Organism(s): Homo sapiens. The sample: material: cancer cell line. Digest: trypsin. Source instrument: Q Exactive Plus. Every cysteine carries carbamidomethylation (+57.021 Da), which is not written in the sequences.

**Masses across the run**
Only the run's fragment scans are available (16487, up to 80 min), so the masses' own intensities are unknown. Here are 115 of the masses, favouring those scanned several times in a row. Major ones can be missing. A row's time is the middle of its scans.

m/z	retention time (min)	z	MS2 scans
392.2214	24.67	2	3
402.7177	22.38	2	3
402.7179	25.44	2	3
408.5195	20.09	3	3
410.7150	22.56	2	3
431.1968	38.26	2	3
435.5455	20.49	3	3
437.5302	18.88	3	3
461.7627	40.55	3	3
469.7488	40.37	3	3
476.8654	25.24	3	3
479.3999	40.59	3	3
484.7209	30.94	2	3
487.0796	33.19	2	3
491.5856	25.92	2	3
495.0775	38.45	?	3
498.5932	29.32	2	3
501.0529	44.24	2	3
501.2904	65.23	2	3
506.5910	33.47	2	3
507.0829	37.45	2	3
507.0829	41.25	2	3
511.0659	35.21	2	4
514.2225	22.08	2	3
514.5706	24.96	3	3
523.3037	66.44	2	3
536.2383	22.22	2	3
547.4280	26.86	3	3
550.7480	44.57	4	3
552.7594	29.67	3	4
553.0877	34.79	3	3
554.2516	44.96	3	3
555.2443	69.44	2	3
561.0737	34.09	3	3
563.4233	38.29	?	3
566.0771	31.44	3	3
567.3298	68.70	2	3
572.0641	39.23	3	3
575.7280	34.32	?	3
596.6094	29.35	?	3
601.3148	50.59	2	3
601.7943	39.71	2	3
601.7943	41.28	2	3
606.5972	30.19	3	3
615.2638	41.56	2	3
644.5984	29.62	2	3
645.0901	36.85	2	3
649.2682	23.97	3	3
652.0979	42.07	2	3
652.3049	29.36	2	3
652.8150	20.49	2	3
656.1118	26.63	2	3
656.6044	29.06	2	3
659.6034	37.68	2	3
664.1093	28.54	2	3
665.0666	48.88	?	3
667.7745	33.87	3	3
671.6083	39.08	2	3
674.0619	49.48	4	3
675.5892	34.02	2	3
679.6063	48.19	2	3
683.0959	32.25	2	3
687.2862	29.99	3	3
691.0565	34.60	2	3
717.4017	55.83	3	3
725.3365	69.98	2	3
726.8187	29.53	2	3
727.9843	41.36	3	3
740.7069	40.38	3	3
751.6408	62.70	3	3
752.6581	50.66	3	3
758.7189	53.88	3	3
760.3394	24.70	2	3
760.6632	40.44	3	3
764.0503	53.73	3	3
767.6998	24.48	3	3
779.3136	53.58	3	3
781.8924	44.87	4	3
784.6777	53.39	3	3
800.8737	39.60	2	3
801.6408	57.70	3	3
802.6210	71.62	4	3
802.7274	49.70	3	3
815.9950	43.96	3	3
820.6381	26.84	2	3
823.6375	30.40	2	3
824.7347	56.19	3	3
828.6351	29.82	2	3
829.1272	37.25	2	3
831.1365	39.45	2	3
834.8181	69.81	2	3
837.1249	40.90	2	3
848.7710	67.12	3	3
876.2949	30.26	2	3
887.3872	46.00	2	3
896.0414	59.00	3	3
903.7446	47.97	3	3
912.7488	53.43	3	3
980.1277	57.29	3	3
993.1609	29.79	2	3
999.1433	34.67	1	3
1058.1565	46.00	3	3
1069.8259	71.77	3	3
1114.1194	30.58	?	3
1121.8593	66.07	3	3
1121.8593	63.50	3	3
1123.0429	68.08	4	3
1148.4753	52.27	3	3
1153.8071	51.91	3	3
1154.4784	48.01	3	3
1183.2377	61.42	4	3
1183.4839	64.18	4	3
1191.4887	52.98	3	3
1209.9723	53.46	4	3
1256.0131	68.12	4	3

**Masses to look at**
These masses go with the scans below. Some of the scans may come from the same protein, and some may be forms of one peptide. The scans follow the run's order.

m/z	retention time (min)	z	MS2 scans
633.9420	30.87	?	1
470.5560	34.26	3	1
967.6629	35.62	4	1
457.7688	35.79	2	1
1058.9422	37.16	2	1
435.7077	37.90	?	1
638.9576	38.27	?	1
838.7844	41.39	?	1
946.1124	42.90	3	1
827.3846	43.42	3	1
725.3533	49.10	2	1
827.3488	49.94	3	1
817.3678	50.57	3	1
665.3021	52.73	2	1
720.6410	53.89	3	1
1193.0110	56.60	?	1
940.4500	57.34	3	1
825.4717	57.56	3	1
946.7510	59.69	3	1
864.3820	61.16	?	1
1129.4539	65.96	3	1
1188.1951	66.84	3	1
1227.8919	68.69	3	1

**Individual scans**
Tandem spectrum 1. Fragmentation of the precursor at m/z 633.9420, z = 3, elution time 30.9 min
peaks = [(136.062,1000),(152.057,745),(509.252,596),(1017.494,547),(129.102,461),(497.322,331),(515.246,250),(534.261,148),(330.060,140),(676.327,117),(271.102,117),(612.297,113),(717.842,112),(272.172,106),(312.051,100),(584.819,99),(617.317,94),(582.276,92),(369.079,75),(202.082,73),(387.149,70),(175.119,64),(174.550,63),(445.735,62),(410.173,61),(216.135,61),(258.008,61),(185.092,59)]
Candidates, best first: {"NSS[Phospho]PSDSKPPFSQGQEK": "medium", "NS[Phospho]SPSDSKPPFSQGQEK": "very low"}
Same sequence; the site is what is uncertain.
From: Ubiquitin carboxyl-terminal hydrolase 54 (USP54, Q70EL1)
Assigned peaks, taking the likeliest candidate: y6 at 676.33, y9 +PPF at 1017.49, y9^2 at 509.25, y13^2 at 717.84, b2 +NS at 202.08, b3 +S[Phospho] at 369.08, y1-H2O at 129.10, b3-H3PO4 at 271.10, int PSDS at 387.15, int PSDSK at 515.25, int PSDSKP at 612.30

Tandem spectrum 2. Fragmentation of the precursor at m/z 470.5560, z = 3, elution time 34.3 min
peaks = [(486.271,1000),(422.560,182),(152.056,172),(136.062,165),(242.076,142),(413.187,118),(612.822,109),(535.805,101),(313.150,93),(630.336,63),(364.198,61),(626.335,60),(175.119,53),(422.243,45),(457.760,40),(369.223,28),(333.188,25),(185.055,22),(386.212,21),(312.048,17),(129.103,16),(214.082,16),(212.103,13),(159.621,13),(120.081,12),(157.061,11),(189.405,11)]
Candidates, best first: {"DS[Phospho]GVGASLTRPNR": "high"}
From: StAR-related lipid transfer protein 13 (STARD13, Q9Y3M8)
Assigned peaks: y1 +R at 175.12, y3 +PN at 386.21, y7^2 at 422.24, y8^2 +A at 457.76, y9^2 +G at 486.27, y10^2 +V at 535.81, y5-NH3 at 626.34, b2-H3PO4 at 185.06, b3-H3PO4 at 242.08, int PN at 212.10

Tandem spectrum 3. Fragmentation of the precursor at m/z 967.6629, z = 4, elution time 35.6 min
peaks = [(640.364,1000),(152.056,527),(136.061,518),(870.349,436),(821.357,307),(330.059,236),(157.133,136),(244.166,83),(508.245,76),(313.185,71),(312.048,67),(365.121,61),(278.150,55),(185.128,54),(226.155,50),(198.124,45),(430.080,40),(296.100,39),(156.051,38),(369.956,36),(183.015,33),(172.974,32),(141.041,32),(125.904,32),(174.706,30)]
Candidates, best first: {"ALQADS[Phospho]PHSSSGMSEVHSPGEHSGQSQGPPT[Phospho]PPTTPK": "very low", "ALQADSPHSSSGMSEVHS[Phospho]PGEHSGQSQGPPT[Phospho]PPTTPK": "very low"}
Same sequence; the site is what is uncertain.
From: Transcription factor SOX-9 (SOX9, P48436), if the peptide is right
Assigned peaks, taking the likeliest candidate: y2 +PK at 244.17, y6 at 640.36, y9^2 +PPT[Phospho] at 508.25, b2 +AL at 185.13, b3 +Q at 313.19, y2-H2O at 226.16, a2 at 157.13

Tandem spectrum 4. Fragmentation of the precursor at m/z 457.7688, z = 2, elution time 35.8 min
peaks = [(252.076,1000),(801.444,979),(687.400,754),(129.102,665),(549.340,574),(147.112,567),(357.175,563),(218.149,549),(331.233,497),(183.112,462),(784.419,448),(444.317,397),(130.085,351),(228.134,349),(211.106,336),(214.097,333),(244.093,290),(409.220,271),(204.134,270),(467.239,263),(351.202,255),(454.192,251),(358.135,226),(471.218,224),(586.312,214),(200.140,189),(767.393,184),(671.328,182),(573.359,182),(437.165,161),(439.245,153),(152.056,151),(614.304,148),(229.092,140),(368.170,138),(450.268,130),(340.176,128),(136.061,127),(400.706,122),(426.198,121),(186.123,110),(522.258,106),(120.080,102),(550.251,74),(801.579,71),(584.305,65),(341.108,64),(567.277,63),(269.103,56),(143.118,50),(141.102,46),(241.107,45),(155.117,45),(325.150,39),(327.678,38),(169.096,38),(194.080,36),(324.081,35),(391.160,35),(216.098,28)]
Candidates, best first: {"LNNELLAK": "high"}
From: Alpha-1-antiproteinase (SERPINA1, P34955, Bos taurus), a common contaminant
Assigned peaks: y1 +K at 147.11, y2 +A at 218.15, y3 +L at 331.23, y4 +L at 444.32, y5 +E at 573.36, y6 +N at 687.40, y7 +N at 801.44, b2 +LN at 228.13, b4 +NE at 471.22, b5 +L at 584.31, y1-H2O at 129.10, y1-NH3 at 130.09, y7-NH3 at 784.42, b2-NH3 at 211.11, b3-NH3 at 325.15, b4-NH3 at 454.19, b5-NH3 at 567.28, a2 at 200.14, int NE-CO at 216.10, int NN at 229.09, int NE at 244.09, int NEL at 357.18, int NNE at 358.14

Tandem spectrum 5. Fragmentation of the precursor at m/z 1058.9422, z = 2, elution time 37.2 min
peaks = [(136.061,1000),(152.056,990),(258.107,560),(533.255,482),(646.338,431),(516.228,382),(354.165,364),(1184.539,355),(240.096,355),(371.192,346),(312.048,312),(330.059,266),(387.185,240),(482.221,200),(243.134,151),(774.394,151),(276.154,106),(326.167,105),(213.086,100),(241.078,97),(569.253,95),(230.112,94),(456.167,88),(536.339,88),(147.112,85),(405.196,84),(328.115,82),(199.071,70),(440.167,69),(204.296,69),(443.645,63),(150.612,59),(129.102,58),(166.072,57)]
Candidates, best first: {"QEIESETTS[Phospho]EEQIQEEK": "low", "QEIESETT[Phospho]SEEQIQEEK": "very low", "QEIESET[Phospho]TSEEQIQEEK": "very low", "QEIES[Phospho]ETTSEEQIQEEK": "very low"}
Same sequence; the site is what is uncertain.
From: Versican core protein (VCAN, P13611)
Assigned peaks, taking the likeliest candidate: y1 +K at 147.11, y2 +E at 276.15, y3 +E at 405.20, y4 +Q at 533.26, y5 +I at 646.34, y6 +Q at 774.39, b2 +QE at 258.11, b3 +I at 371.19, y1-H2O at 129.10, y3-H2O at 387.19, y4-NH3 at 516.23, b2-H2O at 240.10, b2-NH3 at 241.08, b3-NH3 at 354.17, b4-H2O at 482.22, b5-H2O at 569.25, a2 at 230.11, int EI at 243.13

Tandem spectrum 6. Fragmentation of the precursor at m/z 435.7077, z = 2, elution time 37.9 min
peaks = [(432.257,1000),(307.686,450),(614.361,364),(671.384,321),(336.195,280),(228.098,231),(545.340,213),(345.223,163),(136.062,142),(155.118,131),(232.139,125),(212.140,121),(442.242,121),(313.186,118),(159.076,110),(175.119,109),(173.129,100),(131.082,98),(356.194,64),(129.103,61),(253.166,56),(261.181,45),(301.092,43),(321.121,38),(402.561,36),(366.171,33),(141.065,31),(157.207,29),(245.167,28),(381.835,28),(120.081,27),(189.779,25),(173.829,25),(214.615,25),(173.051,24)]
Candidates, best first: {"TGS[Phospho]ISLGR": "high"}
From: StAR-related lipid transfer protein 13 (STARD13, Q9Y3M8)
Assigned peaks: y1 +R at 175.12, y2 +G at 232.14, y3 +L at 345.22, y4 +S at 432.26, y5 +I at 545.34, b2 +TG at 159.08, y6-H3PO4 at 614.36, y6-H3PO4^2 at 307.69, y7-H3PO4 at 671.38, y7-H3PO4^2 at 336.20, b2-H2O at 141.07, b3-H3PO4 at 228.10, a2 at 131.08

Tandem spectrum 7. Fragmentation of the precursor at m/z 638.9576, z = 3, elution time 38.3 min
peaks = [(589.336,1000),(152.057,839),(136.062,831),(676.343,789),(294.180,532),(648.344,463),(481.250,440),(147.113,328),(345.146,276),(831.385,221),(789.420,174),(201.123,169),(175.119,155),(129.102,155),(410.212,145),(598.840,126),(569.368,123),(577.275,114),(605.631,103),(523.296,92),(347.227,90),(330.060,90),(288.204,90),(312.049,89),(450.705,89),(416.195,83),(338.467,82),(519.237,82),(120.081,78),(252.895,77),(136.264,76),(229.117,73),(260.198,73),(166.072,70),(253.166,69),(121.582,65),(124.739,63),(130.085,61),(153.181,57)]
Candidates, best first: {"RFSEGVLQS[Phospho]PSQDQEK": "fairly high"}
From: 182 kDa tankyrase-1-binding protein (TNKS1BP1, Q9C0C2)
Assigned peaks: y1 +K at 147.11, y4 +DQE at 519.24, y7 +PSQ at 831.39, y7^2 at 416.20, b5 at 577.28, b6 +V at 676.34, b7 +L at 789.42, y1-H2O at 129.10, y1-NH3 at 130.09, y8-H3PO4^2 at 450.71, a6 at 648.34, immonium F at 120.08

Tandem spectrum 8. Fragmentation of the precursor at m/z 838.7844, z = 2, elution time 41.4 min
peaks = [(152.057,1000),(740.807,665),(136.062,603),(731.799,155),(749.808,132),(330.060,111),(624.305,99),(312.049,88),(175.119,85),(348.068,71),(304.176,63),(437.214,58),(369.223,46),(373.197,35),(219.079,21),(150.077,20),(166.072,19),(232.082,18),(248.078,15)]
Candidates, best first: {"RFS[Phospho]S[Phospho]GGEEDDFDR": "fairly high"}
From: Actin-binding LIM protein 3 (ABLIM3, O94929)
Assigned peaks: y1 +R at 175.12, y3 +FD at 437.21, b2 +RF at 304.18, b3-H3PO4 at 373.20

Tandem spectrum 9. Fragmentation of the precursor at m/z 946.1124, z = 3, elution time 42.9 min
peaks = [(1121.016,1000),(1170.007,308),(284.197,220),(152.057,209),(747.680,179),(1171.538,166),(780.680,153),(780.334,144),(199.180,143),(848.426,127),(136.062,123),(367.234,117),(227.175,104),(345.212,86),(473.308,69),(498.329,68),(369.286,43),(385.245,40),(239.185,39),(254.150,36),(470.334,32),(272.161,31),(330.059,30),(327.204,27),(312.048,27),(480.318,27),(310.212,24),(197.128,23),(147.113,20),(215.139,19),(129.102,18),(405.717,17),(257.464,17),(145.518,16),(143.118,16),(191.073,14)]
Candidates, best first: {"LLGLTPPEGGAGDRSEEEASS[Phospho]TEKPTK": "very low", "LLGLTPPEGGAGDRSEEEAS[Phospho]STEKPTK": "very low", "LLGLTPPEGGAGDRS[Phospho]EEEASSTEKPTK": "very low", "LLGLTPPEGGAGDRSEEEASST[Phospho]EKPTK": "very low"}
Same sequence; the site is what is uncertain.
From: Nucleolar protein 12 (NOL12, Q9UGY1)
Assigned peaks, taking the likeliest candidate: y1 +K at 147.11, y3 +PT at 345.21, y4 +K at 473.31, y22^2 at 1170.01, b2 +LL at 227.18, b3 +G at 284.20, b5 +LT at 498.33, y1-H2O at 129.10, y3-H2O at 327.20, y22-H3PO4^2 at 1121.02, y23-H3PO4^2 at 1171.54, b5-H2O at 480.32, a2 at 199.18, a5 at 470.33, int LT-H2O at 197.13, int LT at 215.14, int GLT-H2O at 254.15, int GLT at 272.16, int LGLT at 385.25

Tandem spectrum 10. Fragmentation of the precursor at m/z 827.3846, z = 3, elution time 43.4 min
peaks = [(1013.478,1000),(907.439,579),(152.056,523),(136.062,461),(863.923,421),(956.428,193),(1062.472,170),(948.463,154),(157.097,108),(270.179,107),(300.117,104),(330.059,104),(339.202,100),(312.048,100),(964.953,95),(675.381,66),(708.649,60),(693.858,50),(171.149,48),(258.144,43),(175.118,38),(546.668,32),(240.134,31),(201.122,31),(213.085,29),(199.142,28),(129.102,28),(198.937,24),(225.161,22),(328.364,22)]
Candidates, best first: {"VGLSPDSPAGDRNS[Phospho]VGSEGSVGSIR": "fairly high"}
From: Caskin-2 (CASKIN2, Q8WXE0)
Assigned peaks: y1 +R at 175.12, y7 at 675.38, y10 +GSE at 948.46, y19^2 at 956.43, y21^2 +PD at 1062.47, b2 +VG at 157.10, b3 +L at 270.18, y14-H3PO4^2 at 693.86, y18-H3PO4^2 at 863.92, y19-H3PO4^2 at 907.44, y20-H3PO4^2 at 964.95, y21-H3PO4^2 at 1013.48, b4-H2O at 339.20, a2 at 129.10, int LS at 201.12, int PD at 213.09, int GLS-H2O at 240.13, int GLS at 258.14, int SPD at 300.12

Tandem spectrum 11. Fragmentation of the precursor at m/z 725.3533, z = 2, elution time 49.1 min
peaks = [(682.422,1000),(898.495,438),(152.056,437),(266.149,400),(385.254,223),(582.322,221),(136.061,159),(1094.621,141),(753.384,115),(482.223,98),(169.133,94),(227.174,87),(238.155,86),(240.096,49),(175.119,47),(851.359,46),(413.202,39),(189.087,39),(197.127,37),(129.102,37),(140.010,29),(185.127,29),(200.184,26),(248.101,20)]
Candidates, best first: {"STS[Phospho]PVTDPSIPIR": "high"}
From: ETS-related transcription factor Elf-4 (ELF4, Q99607)
Assigned peaks: y1 +R at 175.12, y3 +PI at 385.25, y6 +PSI at 682.42, y8 +TD at 898.50, y10 +PV at 1094.62, b2 +ST at 189.09, y11-H3PO4^2 at 582.32, int PV-CO at 169.13, int PV at 197.13, int PVTD at 413.20

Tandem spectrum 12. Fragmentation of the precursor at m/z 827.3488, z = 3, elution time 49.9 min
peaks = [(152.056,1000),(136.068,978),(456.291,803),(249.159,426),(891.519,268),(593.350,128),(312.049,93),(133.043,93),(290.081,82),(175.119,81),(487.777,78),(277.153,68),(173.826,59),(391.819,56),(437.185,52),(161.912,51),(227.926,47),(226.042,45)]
Candidates, best first: {"YLCEGTES[Phospho]PYQT[Phospho]GQLHPAIR": "low", "YLCEGTES[Phospho]PY[Phospho]QTGQLHPAIR": "very low", "YLCEGT[Phospho]ES[Phospho]PYQTGQLHPAIR": "very low", "YLCEGT[Phospho]ESPYQT[Phospho]GQLHPAIR": "very low"}
Same sequence; the site is what is uncertain.
From: Receptor-type tyrosine-protein phosphatase kappa (PTPRK, Q15262)
Assigned peaks, taking the likeliest candidate: y1 +R at 175.12, y4 +PAI at 456.29, y5 +H at 593.35, y8 +GQL at 891.52, b2 +YL at 277.15, b3 +C at 437.19, y9-H3PO4^2 at 487.78, a2 at 249.16, int CE at 290.08, immonium C(cam) at 133.04

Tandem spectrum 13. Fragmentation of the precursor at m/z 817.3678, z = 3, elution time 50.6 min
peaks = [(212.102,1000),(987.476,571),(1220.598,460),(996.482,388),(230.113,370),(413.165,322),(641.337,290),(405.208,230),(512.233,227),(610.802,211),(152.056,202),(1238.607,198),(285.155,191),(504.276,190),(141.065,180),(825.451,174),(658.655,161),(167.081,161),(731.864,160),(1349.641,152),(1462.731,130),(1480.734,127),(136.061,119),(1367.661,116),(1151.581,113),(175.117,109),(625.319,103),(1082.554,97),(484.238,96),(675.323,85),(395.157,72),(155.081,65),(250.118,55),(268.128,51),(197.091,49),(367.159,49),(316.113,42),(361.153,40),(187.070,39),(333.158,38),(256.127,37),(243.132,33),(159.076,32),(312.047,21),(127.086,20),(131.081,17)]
Candidates, best first: {"GTAMPGEEVLESS[Phospho]QEALHVTER": "fairly high", "GTAMPGEEVLES[Phospho]SQEALHVTER": "very low"}
Same sequence; the site is what is uncertain.
From: Gremlin-1 (GREM1, O60565)
Assigned peaks, taking the likeliest candidate: y1 +R at 175.12, y3 +TE at 405.21, y4 +V at 504.28, y5 +H at 641.34, y7 +AL at 825.45, y9 +QE at 1082.55, b2 +GT at 159.08, b3 +A at 230.11, b4 +M at 361.15, y10-H3PO4 at 1151.58, y11-H3PO4 at 1238.61, y12-H3PO4 at 1367.66, y13-H3PO4 at 1480.73, y18-H3PO4^2 at 996.48, b2-H2O at 141.07, b3-H2O at 212.10, a2 at 131.08, a4 at 333.16, int PG-CO at 127.09, int PG at 155.08, int GE at 187.07, int LE at 243.13, int GEE at 316.11, int PGEE at 413.17, int PGEEV at 512.23, int PGEEVL at 625.32

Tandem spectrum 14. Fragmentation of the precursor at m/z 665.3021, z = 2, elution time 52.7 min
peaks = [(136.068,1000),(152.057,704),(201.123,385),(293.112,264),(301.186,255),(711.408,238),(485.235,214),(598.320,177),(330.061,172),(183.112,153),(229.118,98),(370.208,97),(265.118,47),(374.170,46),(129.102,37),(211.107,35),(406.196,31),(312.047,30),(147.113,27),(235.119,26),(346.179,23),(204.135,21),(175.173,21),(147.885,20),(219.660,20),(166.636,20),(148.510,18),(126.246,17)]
Candidates, best first: {"EVYELLDS[Phospho]PGK": "high"}
From: Bifunctional phosphoribosylaminoimidazole carboxylase/phosphoribosylaminoimidazole succinocarboxamide synthetase (PAICS, P22234)
Assigned peaks: y1 +K at 147.11, y2 +G at 204.14, y3 +P at 301.19, b2 +EV at 229.12, y1-H2O at 129.10, y4-H3PO4 at 370.21, y5-H3PO4 at 485.24, y6-H3PO4 at 598.32, y7-H3PO4 at 711.41, b2-H2O at 211.11, b3-H2O at 374.17, a2 at 201.12, int YEL at 406.20

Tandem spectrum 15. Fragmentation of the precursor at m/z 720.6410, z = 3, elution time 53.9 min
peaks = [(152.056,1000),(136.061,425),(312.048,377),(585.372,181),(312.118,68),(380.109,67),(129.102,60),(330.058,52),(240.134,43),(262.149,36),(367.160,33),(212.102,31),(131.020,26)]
Candidates, best first: {"[Gln->pyro-Glu]-QAEMGTQEKS[Phospho]PGTS[Phospho]PLLSR": "low", "[Gln->pyro-Glu]-QAEMGTQEKSPGT[Phospho]S[Phospho]PLLSR": "very low", "[Gln->pyro-Glu]-QAEMGTQEKS[Phospho]PGT[Phospho]SPLLSR": "very low"}
Same sequence; the site is what is uncertain.
From: La-related protein 6 (LARP6, Q9BRS8), if the peptide is right
Assigned peaks, taking the likeliest candidate: y2 +SR at 262.15, y5 +PLL at 585.37, b3 +[Gln->pyro-Glu]-QAE at 312.12

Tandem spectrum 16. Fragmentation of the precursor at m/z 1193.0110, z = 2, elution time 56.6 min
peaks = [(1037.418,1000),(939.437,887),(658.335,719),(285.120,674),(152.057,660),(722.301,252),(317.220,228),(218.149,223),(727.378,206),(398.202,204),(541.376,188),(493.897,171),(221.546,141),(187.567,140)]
Candidates, best first: {"NSTLSDSGMIDNLPDS[Phospho]PDEVAK": "low"}
From: SH3 domain-binding protein 4 (SH3BP4, Q9P0V3), if the peptide is right
Assigned peaks: y2 +AK at 218.15, y3 +V at 317.22, y6 +PDE at 658.34, y9 +PDS[Phospho] at 1037.42, y9-H3PO4 at 939.44, b3-H2O at 285.12, b4-H2O at 398.20

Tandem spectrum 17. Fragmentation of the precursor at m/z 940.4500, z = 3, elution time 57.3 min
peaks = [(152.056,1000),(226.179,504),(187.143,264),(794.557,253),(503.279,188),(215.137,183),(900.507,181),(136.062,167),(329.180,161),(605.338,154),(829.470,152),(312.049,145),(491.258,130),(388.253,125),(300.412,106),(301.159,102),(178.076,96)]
Candidates, best first: {"TINPTIAEGPS[Phospho]PTSEGASEANLVDLQK": "very low", "TINPTIAEGPSPTS[Phospho]EGASEANLVDLQK": "very low", "TINPTIAEGPSPTSEGAS[Phospho]EANLVDLQK": "very low"}
Same sequence; the site is what is uncertain.
From: Dual specificity mitogen-activated protein kinase kinase 2 (MAP2K2, P36507), if the peptide is right
Assigned peaks, taking the likeliest candidate: y3 +LQK at 388.25, y4 +D at 503.28, y7 +NLV at 829.47, y8 +A at 900.51, b2 +TI at 215.14, b3 +N at 329.18, a2 at 187.14

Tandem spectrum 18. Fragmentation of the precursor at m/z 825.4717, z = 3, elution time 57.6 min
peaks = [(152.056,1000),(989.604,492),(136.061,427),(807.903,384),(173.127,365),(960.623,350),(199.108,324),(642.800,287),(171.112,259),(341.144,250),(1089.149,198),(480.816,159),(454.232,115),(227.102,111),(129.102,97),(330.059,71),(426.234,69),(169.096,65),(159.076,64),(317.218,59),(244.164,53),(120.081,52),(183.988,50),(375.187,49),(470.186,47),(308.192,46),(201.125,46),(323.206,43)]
Candidates, best first: {"SLPTPAVLLS[Phospho]PTKEPPPLLAKPK": "low", "SLPTPAVLLSPT[Phospho]KEPPPLLAKPK": "very low"}
Same sequence; the site is what is uncertain.
From: Palladin (PALLD, Q8WX93), if the peptide is right
Assigned peaks, taking the likeliest candidate: y2 +PK at 244.16, y9 at 960.62, y9^2 at 480.82, b2 +SL at 201.13, y1-H2O at 129.10, y19-H3PO4^2 at 989.60, a2 at 173.13

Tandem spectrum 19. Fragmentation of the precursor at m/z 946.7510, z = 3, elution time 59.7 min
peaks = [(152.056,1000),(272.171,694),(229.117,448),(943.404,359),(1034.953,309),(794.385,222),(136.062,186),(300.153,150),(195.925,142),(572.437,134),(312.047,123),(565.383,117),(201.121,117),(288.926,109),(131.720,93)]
Candidates, best first: {"LDAQSLNLSQEDFDRYMSGQTS[Phospho]PR": "low"}
From: Rab5 GDP/GTP exchange factor (RABGEF1, Q9UJ41), if the peptide is right
Assigned peaks: y2 +PR at 272.17, b2 +LD at 229.12, b3 +A at 300.15, y16-H3PO4^2 at 943.40, a2 at 201.12

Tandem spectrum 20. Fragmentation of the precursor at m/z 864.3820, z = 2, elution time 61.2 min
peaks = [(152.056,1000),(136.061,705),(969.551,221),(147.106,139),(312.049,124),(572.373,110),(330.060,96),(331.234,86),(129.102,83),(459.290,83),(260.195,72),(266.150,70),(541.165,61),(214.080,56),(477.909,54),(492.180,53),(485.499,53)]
Candidates, best first: {"SSGSEGSS[Phospho]PNWLQALK": "low", "SSGSEGS[Phospho]SPNWLQALK": "very low", "S[Phospho]SGSEGSSPNWLQALK": "very low", "SS[Phospho]GSEGSSPNWLQALK": "very low"}
Same sequence; the site is what is uncertain.
From: 182 kDa tankyrase-1-binding protein (TNKS1BP1, Q9C0C2)
Assigned peaks, taking the likeliest candidate: y2 +LK at 260.20, y3 +A at 331.23, y4 +Q at 459.29, y5 +L at 572.37, y8 +PNW at 969.55, y1-H2O at 129.10, b3-H2O at 214.08

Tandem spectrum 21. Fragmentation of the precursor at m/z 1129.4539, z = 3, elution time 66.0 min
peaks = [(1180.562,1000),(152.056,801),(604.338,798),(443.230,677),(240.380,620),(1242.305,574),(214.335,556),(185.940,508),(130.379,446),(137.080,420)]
Candidates, best first: {"LPPTFFCGVCS[Phospho]DTDEDNGNGEDFQSELQK": "very low", "LPPT[Phospho]FFCGVCSDTDEDNGNGEDFQSELQK": "very low", "LPPTFFCGVCSDT[Phospho]DEDNGNGEDFQSELQK": "very low"}
Same sequence; the site is what is uncertain.
From: E3 SUMO-protein ligase RanBP2 (RANBP2, P49792), if the peptide is right
Assigned peaks, taking the likeliest candidate: y5 at 604.34, y10 at 1180.56, int PPTF at 443.23

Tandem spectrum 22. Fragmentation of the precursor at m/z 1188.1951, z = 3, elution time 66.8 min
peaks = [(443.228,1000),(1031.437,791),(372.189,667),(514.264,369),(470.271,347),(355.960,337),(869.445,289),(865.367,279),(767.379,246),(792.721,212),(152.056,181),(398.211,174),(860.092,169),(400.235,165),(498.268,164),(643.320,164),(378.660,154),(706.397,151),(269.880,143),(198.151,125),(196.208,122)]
Candidates, best first: {"[Gln->pyro-Glu]-QFIAAQNLGPASGHGTPASSPSSSSLPS[Phospho]PMS[Phospho]PTPR": "low"}
From: Palladin (PALLD, Q8WX93), if the peptide is right
Assigned peaks: y4 at 470.27, y7 +PMS[Phospho] at 865.37, b3 +[Gln->pyro-Glu]-QFI at 372.19, b4 +A at 443.23, b5 +A at 514.26, b8 +QNL at 869.45, b16^2 at 767.38, y9-H3PO4 at 1031.44

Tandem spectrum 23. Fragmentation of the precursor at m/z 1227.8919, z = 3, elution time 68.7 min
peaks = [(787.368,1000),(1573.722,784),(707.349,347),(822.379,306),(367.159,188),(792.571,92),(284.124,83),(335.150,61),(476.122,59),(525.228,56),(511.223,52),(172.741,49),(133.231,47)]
Candidates, best first: not identified

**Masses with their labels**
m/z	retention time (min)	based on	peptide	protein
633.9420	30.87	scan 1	NSS[Phospho]PSDSKPPFSQGQEK (site uncertain)	USP54
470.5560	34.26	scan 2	DS[Phospho]GVGASLTRPNR	STARD13
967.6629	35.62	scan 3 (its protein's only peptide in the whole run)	ALQADS[Phospho]PHSSSGMSEVHSPGEHSGQSQGPPT[Phospho]PPTTPK (only a guess)	SOX9, if the peptide is right (rests on one peptide)
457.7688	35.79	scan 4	LNNELLAK	SERPINA1 of Bos taurus, a contaminant
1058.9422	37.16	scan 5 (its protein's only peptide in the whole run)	QEIESETTS[Phospho]EEQIQEEK (site uncertain)	VCAN (rests on one peptide)
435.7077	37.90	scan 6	TGS[Phospho]ISLGR	STARD13
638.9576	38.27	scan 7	RFSEGVLQS[Phospho]PSQDQEK	TNKS1BP1
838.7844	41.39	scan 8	RFS[Phospho]S[Phospho]GGEEDDFDR	ABLIM3
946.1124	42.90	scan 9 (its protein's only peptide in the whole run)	LLGLTPPEGGAGDRSEEEASS[Phospho]TEKPTK (site uncertain)	NOL12 (rests on one peptide)
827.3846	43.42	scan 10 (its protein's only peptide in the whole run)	VGLSPDSPAGDRNS[Phospho]VGSEGSVGSIR	CASKIN2 (rests on one peptide)
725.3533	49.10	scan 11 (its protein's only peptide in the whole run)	STS[Phospho]PVTDPSIPIR	ELF4 (rests on one peptide)
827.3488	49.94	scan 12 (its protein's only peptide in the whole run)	YLCEGTES[Phospho]PYQT[Phospho]GQLHPAIR (site uncertain)	PTPRK (rests on one peptide)
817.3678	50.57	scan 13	GTAMPGEEVLESS[Phospho]QEALHVTER (site uncertain)	GREM1
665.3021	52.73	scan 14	EVYELLDS[Phospho]PGK	PAICS
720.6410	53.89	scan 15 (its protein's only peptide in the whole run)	[Gln->pyro-Glu]-QAEMGTQEKS[Phospho]PGTS[Phospho]PLLSR (only a guess)	LARP6, if the peptide is right (rests on one peptide)
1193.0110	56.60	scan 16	NSTLSDSGMIDNLPDS[Phospho]PDEVAK (uncertain)	SH3BP4, if the peptide is right
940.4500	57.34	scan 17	TINPTIAEGPS[Phospho]PTSEGASEANLVDLQK (only a guess)	MAP2K2, if the peptide is right
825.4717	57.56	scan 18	SLPTPAVLLS[Phospho]PTKEPPPLLAKPK (only a guess)	PALLD, if the peptide is right
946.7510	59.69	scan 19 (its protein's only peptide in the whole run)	LDAQSLNLSQEDFDRYMSGQTS[Phospho]PR (uncertain)	RABGEF1, if the peptide is right (rests on one peptide)
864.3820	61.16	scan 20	SSGSEGSS[Phospho]PNWLQALK (site uncertain)	TNKS1BP1
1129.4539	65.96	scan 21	LPPTFFCGVCS[Phospho]DTDEDNGNGEDFQSELQK (only a guess)	RANBP2, if the peptide is right
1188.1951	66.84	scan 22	[Gln->pyro-Glu]-QFIAAQNLGPASGHGTPASSPSSSSLPS[Phospho]PMS[Phospho]PTPR (uncertain)	PALLD, if the peptide is right
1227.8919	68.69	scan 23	unassigned	-

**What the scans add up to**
- Scans 2 and 6: 2 peptides of StAR-related lipid transfer protein 13 (STARD13, Q9Y3M8). These scans cover residues 428-435 and 571-583 of its 1113 residues.
- Scans 7 and 20: 2 peptides of 182 kDa tankyrase-1-binding protein (TNKS1BP1, Q9C0C2). These scans cover residues 427-442 and 1708-1723 of its 1729 residues.